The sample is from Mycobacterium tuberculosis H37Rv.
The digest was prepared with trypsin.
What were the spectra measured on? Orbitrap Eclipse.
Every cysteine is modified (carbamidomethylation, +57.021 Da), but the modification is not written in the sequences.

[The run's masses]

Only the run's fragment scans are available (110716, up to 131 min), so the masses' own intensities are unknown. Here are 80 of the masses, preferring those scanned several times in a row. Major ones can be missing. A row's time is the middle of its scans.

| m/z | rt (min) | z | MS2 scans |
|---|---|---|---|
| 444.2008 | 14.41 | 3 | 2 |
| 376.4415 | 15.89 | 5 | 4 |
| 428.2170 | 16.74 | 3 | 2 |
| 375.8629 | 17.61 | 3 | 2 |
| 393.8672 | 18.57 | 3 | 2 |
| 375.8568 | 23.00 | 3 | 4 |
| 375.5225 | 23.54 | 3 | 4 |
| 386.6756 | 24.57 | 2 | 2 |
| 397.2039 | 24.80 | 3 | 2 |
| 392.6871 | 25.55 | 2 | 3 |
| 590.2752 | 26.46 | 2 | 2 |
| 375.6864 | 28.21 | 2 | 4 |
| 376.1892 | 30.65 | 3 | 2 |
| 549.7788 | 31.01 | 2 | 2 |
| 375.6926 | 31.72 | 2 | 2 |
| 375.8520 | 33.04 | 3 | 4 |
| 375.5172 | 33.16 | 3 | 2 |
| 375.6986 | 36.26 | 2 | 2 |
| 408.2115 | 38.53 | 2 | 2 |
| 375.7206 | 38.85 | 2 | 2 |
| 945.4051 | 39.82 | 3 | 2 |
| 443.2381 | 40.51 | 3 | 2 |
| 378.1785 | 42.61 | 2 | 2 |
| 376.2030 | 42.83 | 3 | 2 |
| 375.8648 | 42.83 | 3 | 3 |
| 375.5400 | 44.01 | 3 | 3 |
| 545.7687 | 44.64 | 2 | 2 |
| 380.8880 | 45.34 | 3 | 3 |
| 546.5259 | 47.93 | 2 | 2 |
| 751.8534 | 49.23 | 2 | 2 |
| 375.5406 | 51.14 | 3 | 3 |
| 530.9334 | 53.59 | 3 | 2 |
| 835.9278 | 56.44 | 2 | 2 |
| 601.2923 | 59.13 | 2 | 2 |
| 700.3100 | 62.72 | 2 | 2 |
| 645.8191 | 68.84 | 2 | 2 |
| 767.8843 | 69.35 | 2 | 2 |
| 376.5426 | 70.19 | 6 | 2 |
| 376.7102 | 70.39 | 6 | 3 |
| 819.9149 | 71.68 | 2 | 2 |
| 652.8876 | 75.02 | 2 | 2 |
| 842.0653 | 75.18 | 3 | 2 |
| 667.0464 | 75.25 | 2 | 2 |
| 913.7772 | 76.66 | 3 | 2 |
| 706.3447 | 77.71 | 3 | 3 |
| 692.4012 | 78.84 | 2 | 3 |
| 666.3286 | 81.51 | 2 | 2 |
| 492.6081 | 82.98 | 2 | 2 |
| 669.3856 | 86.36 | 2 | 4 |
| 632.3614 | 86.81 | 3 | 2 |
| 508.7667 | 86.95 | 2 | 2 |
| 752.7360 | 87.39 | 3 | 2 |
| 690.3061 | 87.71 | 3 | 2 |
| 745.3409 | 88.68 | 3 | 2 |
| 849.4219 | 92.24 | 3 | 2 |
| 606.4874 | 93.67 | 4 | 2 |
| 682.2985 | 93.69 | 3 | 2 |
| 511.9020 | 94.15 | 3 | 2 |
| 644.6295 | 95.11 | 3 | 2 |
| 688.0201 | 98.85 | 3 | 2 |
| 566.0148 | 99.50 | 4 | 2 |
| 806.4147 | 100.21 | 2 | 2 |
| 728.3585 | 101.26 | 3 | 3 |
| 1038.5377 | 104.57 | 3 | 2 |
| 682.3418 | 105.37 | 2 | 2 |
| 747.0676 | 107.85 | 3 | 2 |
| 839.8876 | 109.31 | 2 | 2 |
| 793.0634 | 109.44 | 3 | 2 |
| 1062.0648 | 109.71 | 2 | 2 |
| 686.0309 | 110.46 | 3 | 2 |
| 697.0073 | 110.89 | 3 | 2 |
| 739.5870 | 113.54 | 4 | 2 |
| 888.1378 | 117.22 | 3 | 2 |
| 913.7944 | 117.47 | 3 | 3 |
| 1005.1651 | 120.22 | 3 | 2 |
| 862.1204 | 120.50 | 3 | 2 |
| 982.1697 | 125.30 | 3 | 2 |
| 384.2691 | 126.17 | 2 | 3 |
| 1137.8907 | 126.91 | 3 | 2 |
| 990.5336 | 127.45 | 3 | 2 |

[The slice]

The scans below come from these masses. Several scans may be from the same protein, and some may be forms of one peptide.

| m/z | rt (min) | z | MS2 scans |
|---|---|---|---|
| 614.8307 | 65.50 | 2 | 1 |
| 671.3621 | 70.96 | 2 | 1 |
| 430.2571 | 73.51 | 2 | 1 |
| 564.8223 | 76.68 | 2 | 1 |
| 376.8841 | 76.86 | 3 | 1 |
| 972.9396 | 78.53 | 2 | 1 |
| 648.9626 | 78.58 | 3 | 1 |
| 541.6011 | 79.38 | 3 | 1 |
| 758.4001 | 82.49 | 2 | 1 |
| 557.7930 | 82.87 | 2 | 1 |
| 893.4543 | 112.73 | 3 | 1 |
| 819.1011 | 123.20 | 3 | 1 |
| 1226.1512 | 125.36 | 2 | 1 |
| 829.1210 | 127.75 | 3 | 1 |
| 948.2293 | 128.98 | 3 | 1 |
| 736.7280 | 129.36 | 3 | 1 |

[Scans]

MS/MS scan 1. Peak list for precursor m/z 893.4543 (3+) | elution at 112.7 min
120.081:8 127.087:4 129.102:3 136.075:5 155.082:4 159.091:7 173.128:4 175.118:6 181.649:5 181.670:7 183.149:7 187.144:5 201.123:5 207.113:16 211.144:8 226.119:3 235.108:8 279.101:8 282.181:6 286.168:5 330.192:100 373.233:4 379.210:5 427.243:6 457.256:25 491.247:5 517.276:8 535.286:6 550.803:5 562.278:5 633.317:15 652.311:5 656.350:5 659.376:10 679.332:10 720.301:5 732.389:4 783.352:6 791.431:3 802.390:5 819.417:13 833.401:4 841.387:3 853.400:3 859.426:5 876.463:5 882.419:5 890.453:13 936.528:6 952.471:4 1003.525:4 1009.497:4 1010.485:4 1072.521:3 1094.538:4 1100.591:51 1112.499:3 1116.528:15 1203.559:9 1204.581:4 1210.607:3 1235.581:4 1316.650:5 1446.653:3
Interpretation: TLATGIYAAGDCTGLLPLASVAAMQGR
ID confidence: probable, 90%
Runners-up: nothing close
From: NAD(P)H dehydrogenase (quinone) (lpdA, P9WHH7)
Peaks accounted for:
136.075,Imm-Y
175.118,y1
187.144,a2
282.181,internal PLA
491.247,y4
550.803,y11^2+
562.278,y5
633.317,y6
732.389,y7
791.431,b8
802.390,y8-NH3
819.417,y8
890.453,y9
1100.591,y11

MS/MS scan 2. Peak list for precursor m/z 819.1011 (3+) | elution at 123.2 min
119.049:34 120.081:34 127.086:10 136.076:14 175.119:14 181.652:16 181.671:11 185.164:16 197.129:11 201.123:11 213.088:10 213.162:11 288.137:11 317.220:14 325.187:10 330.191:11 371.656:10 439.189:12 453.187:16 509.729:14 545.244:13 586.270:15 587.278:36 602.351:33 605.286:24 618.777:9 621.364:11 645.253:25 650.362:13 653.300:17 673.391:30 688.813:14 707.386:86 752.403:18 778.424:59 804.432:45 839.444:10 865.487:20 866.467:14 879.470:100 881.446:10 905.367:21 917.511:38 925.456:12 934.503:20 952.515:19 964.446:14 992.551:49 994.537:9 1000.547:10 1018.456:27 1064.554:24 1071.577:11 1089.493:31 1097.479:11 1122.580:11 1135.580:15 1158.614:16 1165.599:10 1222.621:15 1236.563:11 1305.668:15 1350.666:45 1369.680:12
Interpretation: LPEPLAMLSPDEGLLTAGW[Trp->Kynurenin]ATLR
ID confidence: probable, 85%
Runners-up: nothing close
From: Alkyl hydroperoxide reductase Rv2159c (Rv2159c, O06218)
Peaks accounted for:
175.119,y1
621.364,b6
650.362,y5
707.386,y6
752.403,b7
778.424,y7
865.487,b8
879.470,y8
934.503,b9-H2O
952.515,b9
992.551,y9
1350.666,b13

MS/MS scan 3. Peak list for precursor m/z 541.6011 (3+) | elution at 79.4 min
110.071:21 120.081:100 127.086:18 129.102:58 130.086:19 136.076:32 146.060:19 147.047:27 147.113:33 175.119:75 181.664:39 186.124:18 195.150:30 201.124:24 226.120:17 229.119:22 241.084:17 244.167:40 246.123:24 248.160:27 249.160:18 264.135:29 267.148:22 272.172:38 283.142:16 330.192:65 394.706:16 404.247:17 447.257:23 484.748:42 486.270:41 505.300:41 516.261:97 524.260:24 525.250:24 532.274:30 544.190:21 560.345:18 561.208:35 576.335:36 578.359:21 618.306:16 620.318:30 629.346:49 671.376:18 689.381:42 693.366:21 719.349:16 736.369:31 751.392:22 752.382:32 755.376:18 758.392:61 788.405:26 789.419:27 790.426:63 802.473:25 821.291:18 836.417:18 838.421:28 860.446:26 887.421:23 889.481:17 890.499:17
Interpretation: MRLDLEECATGVTK
ID confidence: confident, 99%
Runners-up: nothing close
From: Chaperone protein DnaJ 2 (dnaJ2, P9WNV7)
Peaks accounted for:
129.102,y1-H2O
130.086,y1-NH3
147.113,y1
201.124,b3^2+
248.160,y2
404.247,y4
505.300,y5
516.261,b4
576.335,y6
629.346,b5
719.349,y7-NH3
736.369,y7
758.392,b6
887.421,b7

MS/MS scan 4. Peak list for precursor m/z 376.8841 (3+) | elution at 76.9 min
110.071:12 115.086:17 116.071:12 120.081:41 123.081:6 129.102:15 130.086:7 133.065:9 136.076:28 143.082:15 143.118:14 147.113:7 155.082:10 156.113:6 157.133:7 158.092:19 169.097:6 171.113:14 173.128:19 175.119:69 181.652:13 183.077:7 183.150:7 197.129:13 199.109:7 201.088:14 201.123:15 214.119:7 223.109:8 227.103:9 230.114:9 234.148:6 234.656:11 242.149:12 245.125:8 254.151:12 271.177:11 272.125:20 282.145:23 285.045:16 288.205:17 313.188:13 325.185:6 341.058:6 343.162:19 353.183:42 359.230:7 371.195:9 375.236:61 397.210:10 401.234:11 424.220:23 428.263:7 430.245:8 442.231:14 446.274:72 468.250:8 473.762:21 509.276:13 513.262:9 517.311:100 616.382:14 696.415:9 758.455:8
Interpretation: EAVAAAVAASLR
ID confidence: confident, 99%
Runners-up: nothing close
From: Alkyl hydroperoxide reductase Rv2159c (Rv2159c, O06218)
Peaks accounted for:
115.086,internal AA-CO
143.082,internal AA
143.118,internal AV-CO
158.092,y1-NH3
171.113,internal AV
173.128,internal SL-CO
175.119,y1
183.077,b2-H2O
201.088,b2
201.123,internal SL
214.119,internal AAA
230.114,internal AAS
242.149,internal AVA
271.177,y2-NH3
282.145,b3-H2O
288.205,y2
313.188,internal AVAA
353.183,b4-H2O
371.195,b4
375.236,y3
424.220,b5-H2O
428.263,y4-H2O
442.231,b5
446.274,y4
517.311,y5
616.382,y6
758.455,y8

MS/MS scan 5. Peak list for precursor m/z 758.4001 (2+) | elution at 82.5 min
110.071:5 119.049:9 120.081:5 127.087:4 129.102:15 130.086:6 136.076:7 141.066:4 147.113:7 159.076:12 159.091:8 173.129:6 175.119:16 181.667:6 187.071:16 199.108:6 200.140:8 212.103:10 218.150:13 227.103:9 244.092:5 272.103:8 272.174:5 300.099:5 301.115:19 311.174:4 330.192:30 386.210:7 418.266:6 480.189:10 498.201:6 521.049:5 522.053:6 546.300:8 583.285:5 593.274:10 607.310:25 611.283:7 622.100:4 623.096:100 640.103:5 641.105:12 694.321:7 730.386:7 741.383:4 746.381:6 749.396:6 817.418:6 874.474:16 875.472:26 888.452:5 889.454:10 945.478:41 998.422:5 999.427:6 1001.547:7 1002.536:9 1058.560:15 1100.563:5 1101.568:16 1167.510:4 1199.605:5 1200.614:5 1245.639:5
Interpretation: IGTWIGAAAEGQVSR
ID confidence: confident, 99%
Runners-up: nothing close
From: Alkyl hydroperoxide reductase Rv2159c (Rv2159c, O06218)
Peaks accounted for:
159.091,Imm-W
175.119,y1
546.300,y5
746.381,y7
749.396,precursor-H2O^2+
817.418,y8
888.452,y9
945.478,y10
1058.560,y11
Looks chimeric with: GENIPEPGIPESFK, charge 2, m/z 757.38; its peaks: y1 147.113, b2 187.071, b3 301.115, y5 607.310, y8 874.474, y10 1100.563

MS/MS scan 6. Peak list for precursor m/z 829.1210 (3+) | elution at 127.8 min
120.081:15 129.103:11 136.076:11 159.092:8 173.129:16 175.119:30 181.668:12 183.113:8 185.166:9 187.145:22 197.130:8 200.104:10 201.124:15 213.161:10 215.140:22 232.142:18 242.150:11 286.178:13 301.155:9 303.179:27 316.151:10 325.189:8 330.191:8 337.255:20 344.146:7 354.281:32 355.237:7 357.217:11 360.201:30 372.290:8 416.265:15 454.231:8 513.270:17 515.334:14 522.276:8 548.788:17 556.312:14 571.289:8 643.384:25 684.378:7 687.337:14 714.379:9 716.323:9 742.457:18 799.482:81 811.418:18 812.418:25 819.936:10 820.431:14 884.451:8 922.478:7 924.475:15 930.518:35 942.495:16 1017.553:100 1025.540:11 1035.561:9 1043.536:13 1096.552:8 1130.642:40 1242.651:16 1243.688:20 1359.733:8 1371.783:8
Interpretation: TLAAAQSADITAQLLSMGVQVIAGR
ID confidence: confident, 99%
Runners-up: nothing close
From: NAD(P)H dehydrogenase (quinone) (lpdA, P9WHH7)
Peaks accounted for:
173.129,internal LS-CO
175.119,y1
183.113,internal LS-H2O
185.166,internal VI-CO
187.145,a2
197.130,b2-H2O
200.104,internal AQ
201.124,internal LS
213.161,internal VI
215.140,b2
232.142,y2
242.150,internal QL
286.178,b3
301.155,internal TAQ
303.179,y3
355.237,internal QLL
357.217,b4
416.265,y4
515.334,y5
556.312,b6
643.384,y6
714.379,b8
742.457,y7
799.482,y8
924.475,b10-H2O
930.518,y9
942.495,b10
1017.553,y10
1025.540,b11-H2O
1043.536,b11
1130.642,y11
1242.651,b13
1371.783,y13

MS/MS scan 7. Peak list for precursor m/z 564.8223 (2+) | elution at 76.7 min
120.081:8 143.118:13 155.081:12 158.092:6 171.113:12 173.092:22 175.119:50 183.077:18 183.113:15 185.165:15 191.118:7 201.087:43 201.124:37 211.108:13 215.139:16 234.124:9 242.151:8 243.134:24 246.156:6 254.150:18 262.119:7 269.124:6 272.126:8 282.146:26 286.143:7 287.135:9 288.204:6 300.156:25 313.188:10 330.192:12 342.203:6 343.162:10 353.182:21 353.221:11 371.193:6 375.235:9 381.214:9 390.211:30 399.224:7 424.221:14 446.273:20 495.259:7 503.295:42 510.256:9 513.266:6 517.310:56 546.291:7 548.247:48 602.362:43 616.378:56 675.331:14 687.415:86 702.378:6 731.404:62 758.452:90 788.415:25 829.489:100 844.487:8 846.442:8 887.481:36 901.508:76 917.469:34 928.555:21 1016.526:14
Same neutral mass as scan 4, in a different charge state and at about the same time. Recurring here: that scan's b4, y1, y2, y3, y4, y5, y6 and y8.
Interpretation: EAVAAAVAASLR
ID confidence: confident, 99%
Runners-up: nothing close
From: Alkyl hydroperoxide reductase Rv2159c (Rv2159c, O06218)
Peaks accounted for:
143.118,internal AV-CO
158.092,y1-NH3
171.113,internal AV
173.092,a2
175.119,y1
183.077,b2-H2O
183.113,internal SL-H2O
201.087,b2
201.124,internal SL
242.151,internal AVA
282.146,b3-H2O
288.204,y2
300.156,b3
313.188,internal AVAA
353.182,b4-H2O
371.193,b4
375.235,y3
424.221,b5-H2O
446.273,y4
495.259,b6-H2O
513.266,b6
517.310,y5
616.378,y6
687.415,y7
758.452,y8
829.489,y9
928.555,y10
Looks chimeric with: EVGLEVLGSAR, charge 2, m/z 565.31; its peaks: y2 246.156, b3 286.143, y4 390.211, b4 399.224, y5 503.295, y6 602.362, y7 731.404, y8 844.487, y9 901.508

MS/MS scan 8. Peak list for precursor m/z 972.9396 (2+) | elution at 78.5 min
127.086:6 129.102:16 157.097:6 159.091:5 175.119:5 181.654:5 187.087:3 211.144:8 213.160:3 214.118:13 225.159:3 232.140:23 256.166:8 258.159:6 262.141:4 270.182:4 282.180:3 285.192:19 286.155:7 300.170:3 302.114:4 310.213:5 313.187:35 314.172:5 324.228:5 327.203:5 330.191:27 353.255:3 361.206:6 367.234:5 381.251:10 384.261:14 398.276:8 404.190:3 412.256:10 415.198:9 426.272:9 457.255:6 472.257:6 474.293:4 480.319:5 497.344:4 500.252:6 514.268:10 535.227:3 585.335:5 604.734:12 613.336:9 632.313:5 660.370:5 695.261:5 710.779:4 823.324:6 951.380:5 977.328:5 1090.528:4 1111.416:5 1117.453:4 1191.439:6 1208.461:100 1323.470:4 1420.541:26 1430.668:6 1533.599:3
Interpretation: GVGVVIPDPCQQCMGDGR
ID confidence: confident, 99%
Runners-up: nothing close
From: Chaperone protein DnaJ 2 (dnaJ2, P9WNV7)
Peaks accounted for:
129.102,a2
157.097,b2
175.119,y1
211.144,internal IP
213.160,internal VI
214.118,b3
232.140,y2
256.166,internal VGV
285.192,a4
310.213,internal VIP
313.187,b4
384.261,a5
404.190,y4
412.256,b5
535.227,y5
604.734,y10^2+
695.261,y6
710.779,y12^2+
823.324,y7
951.380,y8
1111.416,y9
1191.439,y10-NH3
1208.461,y10
1323.470,y11
1420.541,y12

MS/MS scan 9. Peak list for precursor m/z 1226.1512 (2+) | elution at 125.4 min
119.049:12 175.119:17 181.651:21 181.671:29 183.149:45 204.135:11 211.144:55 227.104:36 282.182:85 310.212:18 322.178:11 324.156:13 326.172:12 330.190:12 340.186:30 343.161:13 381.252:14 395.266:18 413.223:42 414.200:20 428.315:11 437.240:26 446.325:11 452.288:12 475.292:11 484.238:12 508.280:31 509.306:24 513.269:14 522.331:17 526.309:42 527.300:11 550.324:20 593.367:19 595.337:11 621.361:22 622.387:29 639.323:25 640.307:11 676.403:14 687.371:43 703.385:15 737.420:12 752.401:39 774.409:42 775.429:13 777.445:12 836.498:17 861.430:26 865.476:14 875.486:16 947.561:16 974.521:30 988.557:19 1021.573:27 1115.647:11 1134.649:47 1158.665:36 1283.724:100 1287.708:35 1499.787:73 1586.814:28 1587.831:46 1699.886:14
Against scan 2, this peptide measures about 3.99 Da lighter. The peaks in common include that scan's b6, b7, b8 and y1. Moved by the same mass: that scan's y6 to 703.385, y9 to 988.557.
Interpretation: LPEPLAMLSPDEGLLTAGWATLR
ID confidence: confident, 99%
Runners-up: nothing close
From: Alkyl hydroperoxide reductase Rv2159c (Rv2159c, O06218)
Peaks accounted for:
175.119,y1
183.149,a2
211.144,b2
282.182,internal PLA
322.178,b3-H2O
324.156,internal PEP
340.186,b3
413.223,internal PLAM
437.240,b4
508.280,internal PEPLA
522.331,a5
526.309,internal PLAML
550.324,b5
593.367,a6
621.361,b6
703.385,y6
752.401,b7
865.476,b8
988.557,y9
1158.665,y11
1287.708,y12
1499.787,y14
1586.814,y15
1587.831,y15 M+1
1699.886,y16

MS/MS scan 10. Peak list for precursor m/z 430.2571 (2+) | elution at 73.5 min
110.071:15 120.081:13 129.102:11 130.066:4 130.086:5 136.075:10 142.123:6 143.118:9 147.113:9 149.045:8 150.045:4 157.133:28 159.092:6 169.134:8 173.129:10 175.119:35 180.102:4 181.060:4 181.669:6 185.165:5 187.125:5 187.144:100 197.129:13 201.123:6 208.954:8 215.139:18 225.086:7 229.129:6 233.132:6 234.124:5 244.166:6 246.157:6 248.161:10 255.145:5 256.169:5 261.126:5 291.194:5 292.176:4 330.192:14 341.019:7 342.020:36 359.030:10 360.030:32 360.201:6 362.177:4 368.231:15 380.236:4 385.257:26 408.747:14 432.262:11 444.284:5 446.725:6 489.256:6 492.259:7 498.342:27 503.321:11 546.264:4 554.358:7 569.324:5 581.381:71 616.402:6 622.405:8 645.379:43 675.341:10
Interpretation: TIM[Oxidation]LPLR
ID confidence: confident, 98%
Runners-up: nothing close
From: NAD(P)H dehydrogenase (quinone) (lpdA, P9WHH7)
Peaks accounted for:
175.119,y1
187.144,a2
197.129,b2-H2O
215.139,b2
362.177,b3
368.231,y3-NH3
385.257,y3
498.342,y4
581.381,y5-CH4SO
645.379,y5

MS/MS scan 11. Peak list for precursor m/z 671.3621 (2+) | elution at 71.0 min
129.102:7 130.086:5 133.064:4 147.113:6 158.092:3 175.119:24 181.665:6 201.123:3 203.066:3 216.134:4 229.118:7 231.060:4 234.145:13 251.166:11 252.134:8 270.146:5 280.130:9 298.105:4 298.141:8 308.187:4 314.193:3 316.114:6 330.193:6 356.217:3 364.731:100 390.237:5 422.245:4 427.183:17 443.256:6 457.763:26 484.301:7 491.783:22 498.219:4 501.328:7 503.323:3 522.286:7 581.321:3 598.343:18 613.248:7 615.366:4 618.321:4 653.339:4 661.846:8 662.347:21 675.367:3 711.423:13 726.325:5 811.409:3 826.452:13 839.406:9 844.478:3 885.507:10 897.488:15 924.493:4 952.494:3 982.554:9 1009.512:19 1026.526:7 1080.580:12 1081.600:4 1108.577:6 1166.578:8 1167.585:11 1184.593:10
Interpretation: ARDYYGLLGVSK
ID confidence: confident, 99%
Runners-up: nothing close
From: Chaperone protein DnaJ 2 (dnaJ2, P9WNV7)
Peaks accounted for:
129.102,y1-H2O
130.086,y1-NH3
147.113,y1
216.134,y2-H2O
234.145,y2
390.237,y4
503.323,y5
662.347,precursor-H2O^2+
726.325,b6
811.409,a7
839.406,b7
924.493,a8
952.494,b8
1009.512,b9
1080.580,a10
1108.577,b10

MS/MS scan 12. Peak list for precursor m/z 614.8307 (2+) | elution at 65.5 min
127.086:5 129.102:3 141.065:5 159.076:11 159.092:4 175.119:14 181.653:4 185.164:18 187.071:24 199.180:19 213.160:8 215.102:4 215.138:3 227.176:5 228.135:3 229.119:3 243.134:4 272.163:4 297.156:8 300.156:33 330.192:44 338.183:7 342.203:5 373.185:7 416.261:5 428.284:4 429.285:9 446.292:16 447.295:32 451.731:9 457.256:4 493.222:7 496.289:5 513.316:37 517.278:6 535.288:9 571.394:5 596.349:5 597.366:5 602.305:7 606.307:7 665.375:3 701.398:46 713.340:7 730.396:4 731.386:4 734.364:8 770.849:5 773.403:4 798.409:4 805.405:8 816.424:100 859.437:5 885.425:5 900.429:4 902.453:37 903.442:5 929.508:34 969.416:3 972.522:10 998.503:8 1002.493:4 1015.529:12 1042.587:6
Interpretation: GELIDSTPGLAR
ID confidence: confident, 99%
Runners-up: nothing close
From: NAD(P)H dehydrogenase (quinone) (lpdA, P9WHH7)
Peaks accounted for:
159.076,a2
175.119,y1
187.071,b2
199.180,internal LI-CO
215.138,internal EL-CO
227.176,internal LI
229.119,internal ID
243.134,internal EL
272.163,a3
300.156,b3
342.203,internal LID
416.261,y4
496.289,y5-NH3
513.316,y5
596.349,y6-H2O
701.398,y7
798.409,y8-H2O
816.424,y8
929.508,y9
1042.587,y10

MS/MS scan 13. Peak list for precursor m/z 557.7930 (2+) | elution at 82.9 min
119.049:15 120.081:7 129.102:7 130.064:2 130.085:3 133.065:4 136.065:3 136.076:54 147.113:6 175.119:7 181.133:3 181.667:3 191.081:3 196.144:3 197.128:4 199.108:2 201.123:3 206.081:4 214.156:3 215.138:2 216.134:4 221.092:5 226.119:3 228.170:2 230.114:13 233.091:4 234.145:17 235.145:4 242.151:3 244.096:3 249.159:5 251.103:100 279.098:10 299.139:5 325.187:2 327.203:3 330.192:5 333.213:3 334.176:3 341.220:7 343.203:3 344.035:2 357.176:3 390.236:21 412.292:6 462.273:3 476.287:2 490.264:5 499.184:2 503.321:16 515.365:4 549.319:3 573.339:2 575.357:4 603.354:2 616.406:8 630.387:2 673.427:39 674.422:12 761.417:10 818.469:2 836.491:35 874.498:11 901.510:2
Relative to scan 11, the neutral mass is about 227.14 Da lighter. Recurring here: that scan's y1, y2, y4 and y5. Shifted by that mass: scan 11's b6 to 499.184 (b4 here).
Interpretation: DYYGLLGVSK
ID confidence: confident, 99%
Runners-up: nothing close
From: Chaperone protein DnaJ 2 (dnaJ2, P9WNV7)
Peaks accounted for:
129.102,y1-H2O
130.085,y1-NH3
136.076,Imm-Y
147.113,y1
216.134,y2-H2O
221.092,internal YG
234.145,y2
235.145,y2 M+1
251.103,a2
279.098,b2
333.213,y3
334.176,internal YGL
341.220,internal GLLG
390.236,y4
499.184,b4
503.321,y5
616.406,y6
673.427,y7
836.491,y8

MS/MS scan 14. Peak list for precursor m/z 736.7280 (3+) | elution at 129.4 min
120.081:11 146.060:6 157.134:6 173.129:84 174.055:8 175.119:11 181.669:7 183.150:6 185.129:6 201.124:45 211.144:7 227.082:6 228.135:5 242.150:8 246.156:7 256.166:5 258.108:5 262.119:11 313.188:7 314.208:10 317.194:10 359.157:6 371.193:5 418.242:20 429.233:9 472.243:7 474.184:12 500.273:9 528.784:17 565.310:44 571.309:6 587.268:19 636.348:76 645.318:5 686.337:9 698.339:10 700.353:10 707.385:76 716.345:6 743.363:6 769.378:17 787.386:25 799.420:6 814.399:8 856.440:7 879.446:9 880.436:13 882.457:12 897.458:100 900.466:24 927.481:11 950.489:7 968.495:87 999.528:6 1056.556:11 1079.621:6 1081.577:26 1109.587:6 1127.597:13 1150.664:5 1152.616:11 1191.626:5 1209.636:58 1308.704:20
Interpretation: SLLDTDAALVGALAW[Trp->Kynurenin]AAFTAAR
ID confidence: probable, 90%
Runners-up: nothing close
From: Alkyl hydroperoxide reductase Rv2159c (Rv2159c, O06218)
Peaks accounted for:
120.081,Imm-F
157.134,internal AL-CO
173.129,a2
175.119,y1
185.129,internal AL
201.124,b2
228.135,internal VGA
242.150,internal GAL
246.156,y2
256.166,internal AAL
258.108,internal DAA
262.119,internal AW[Trp->Kynurenin]
313.188,internal GALA
314.208,b3
317.194,y3
359.157,internal TDAA
371.193,internal DAAL
418.242,y4
429.233,b4
565.310,y5
636.348,y6
698.339,b7-H2O
707.385,y7
716.345,b7
769.378,b8-H2O
787.386,b8
879.446,y8-H2O
880.436,y8-NH3
882.457,b9-H2O
897.458,y8
900.466,b9
950.489,y9-H2O
968.495,y9
999.528,b10
1056.556,b11
1081.577,y10
1109.587,b12-H2O
1127.597,b12
1152.616,y11
1191.626,y12-H2O
1209.636,y12
1308.704,y13

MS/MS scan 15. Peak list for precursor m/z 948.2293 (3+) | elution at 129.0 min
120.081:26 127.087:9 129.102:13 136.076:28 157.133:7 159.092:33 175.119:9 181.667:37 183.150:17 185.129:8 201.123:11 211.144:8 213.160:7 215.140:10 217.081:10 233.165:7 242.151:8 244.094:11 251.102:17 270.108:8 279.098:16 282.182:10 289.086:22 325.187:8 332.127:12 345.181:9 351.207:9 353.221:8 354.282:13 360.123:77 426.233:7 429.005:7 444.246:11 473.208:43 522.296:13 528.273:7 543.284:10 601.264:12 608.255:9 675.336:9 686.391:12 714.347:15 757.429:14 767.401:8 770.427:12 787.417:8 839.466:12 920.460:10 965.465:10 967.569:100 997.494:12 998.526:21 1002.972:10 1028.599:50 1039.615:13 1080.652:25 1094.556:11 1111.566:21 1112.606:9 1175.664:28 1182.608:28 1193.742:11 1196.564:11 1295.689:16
Interpretation: STGVVIGGVVVAPIASELILPIAVAVQNR
ID confidence: probable, 90%
Runners-up: nothing close
From: NAD(P)H dehydrogenase (quinone) (lpdA, P9WHH7)
Peaks accounted for:
175.119,y1
242.151,internal AVA
282.182,internal API
345.181,b4
353.221,internal APIA
426.233,b5-H2O
444.246,b5
686.391,y6
757.429,y7
967.569,y9
1028.599,y20-NH3^2+
1039.615,b12
1080.652,y10
1193.742,y11

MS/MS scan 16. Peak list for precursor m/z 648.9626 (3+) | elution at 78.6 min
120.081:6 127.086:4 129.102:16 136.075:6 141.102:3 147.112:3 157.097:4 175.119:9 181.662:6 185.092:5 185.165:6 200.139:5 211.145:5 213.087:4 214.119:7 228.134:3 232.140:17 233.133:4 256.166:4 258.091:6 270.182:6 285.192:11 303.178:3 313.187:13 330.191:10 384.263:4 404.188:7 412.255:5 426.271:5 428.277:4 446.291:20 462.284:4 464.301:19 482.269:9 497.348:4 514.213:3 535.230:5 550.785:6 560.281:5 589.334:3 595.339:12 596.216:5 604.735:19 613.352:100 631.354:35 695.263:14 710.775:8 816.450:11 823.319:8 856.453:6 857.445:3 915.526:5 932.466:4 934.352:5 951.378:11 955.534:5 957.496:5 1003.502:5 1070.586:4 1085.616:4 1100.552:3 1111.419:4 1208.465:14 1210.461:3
The same neutral mass as scan 8, in a different charge state and at about the same time. Recurring here: that scan's y4, y5, y6, y7, y8, y10, y10^2+ and y12^2+.
Interpretation: GVGVVIPDPCQQCMGDGR
ID confidence: confident, 99%
Runners-up: nothing close
From: Chaperone protein DnaJ 2 (dnaJ2, P9WNV7)
Peaks accounted for:
129.102,a2
157.097,b2
175.119,y1
214.119,b3
232.140,y2
256.166,internal VGV
285.192,a4
313.187,b4
384.263,a5
404.188,y4
412.255,b5
535.230,y5
596.216,y10-NH3^2+
604.735,y10^2+
695.263,y6
710.775,y12^2+
823.319,y7
934.352,y8-NH3
951.378,y8
1208.465,y10

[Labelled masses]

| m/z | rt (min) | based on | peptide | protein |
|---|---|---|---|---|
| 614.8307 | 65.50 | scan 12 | GELIDSTPGLAR | lpdA |
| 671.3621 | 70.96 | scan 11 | ARDYYGLLGVSK | dnaJ2 |
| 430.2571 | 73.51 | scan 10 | TIM[Oxidation]LPLR | lpdA |
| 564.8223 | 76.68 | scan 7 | EAVAAAVAASLR | Rv2159c |
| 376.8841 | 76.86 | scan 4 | EAVAAAVAASLR | Rv2159c |
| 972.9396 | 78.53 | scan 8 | GVGVVIPDPCQQCMGDGR | dnaJ2 |
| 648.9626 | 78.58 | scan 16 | GVGVVIPDPCQQCMGDGR | dnaJ2 |
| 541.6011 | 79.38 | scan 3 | MRLDLEECATGVTK | dnaJ2 |
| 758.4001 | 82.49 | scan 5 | IGTWIGAAAEGQVSR | Rv2159c |
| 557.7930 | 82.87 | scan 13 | DYYGLLGVSK | dnaJ2 |
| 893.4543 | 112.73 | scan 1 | TLATGIYAAGDCTGLLPLASVAAMQGR | lpdA |
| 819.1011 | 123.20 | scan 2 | LPEPLAMLSPDEGLLTAGW[Trp->Kynurenin]ATLR | Rv2159c |
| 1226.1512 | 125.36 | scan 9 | LPEPLAMLSPDEGLLTAGWATLR | Rv2159c |
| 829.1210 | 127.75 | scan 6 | TLAAAQSADITAQLLSMGVQVIAGR | lpdA |
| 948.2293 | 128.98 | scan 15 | STGVVIGGVVVAPIASELILPIAVAVQNR | lpdA |
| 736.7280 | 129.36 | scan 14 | SLLDTDAALVGALAW[Trp->Kynurenin]AAFTAAR | Rv2159c |

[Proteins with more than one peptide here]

- Scans 1, 6, 10, 12 and 15: 5 peptides of NAD(P)H dehydrogenase (quinone) (lpdA, P9WHH7). These scans cover residues 92-128, 307-333, 381-387 and 409-437 of its 493 residues.
- Scans 2, 4, 5, 7, 9 and 14: 4 peptides of Alkyl hydroperoxide reductase Rv2159c (Rv2159c, O06218). These scans cover residues 33-55, 69-80, 302-323 and 325-339 of its 344 residues.
- Scans 3, 8, 11, 13 and 16: 4 peptides of Chaperone protein DnaJ 2 (dnaJ2, P9WNV7). These scans cover residues 2-13, 122-135 and 193-210 of its 382 residues.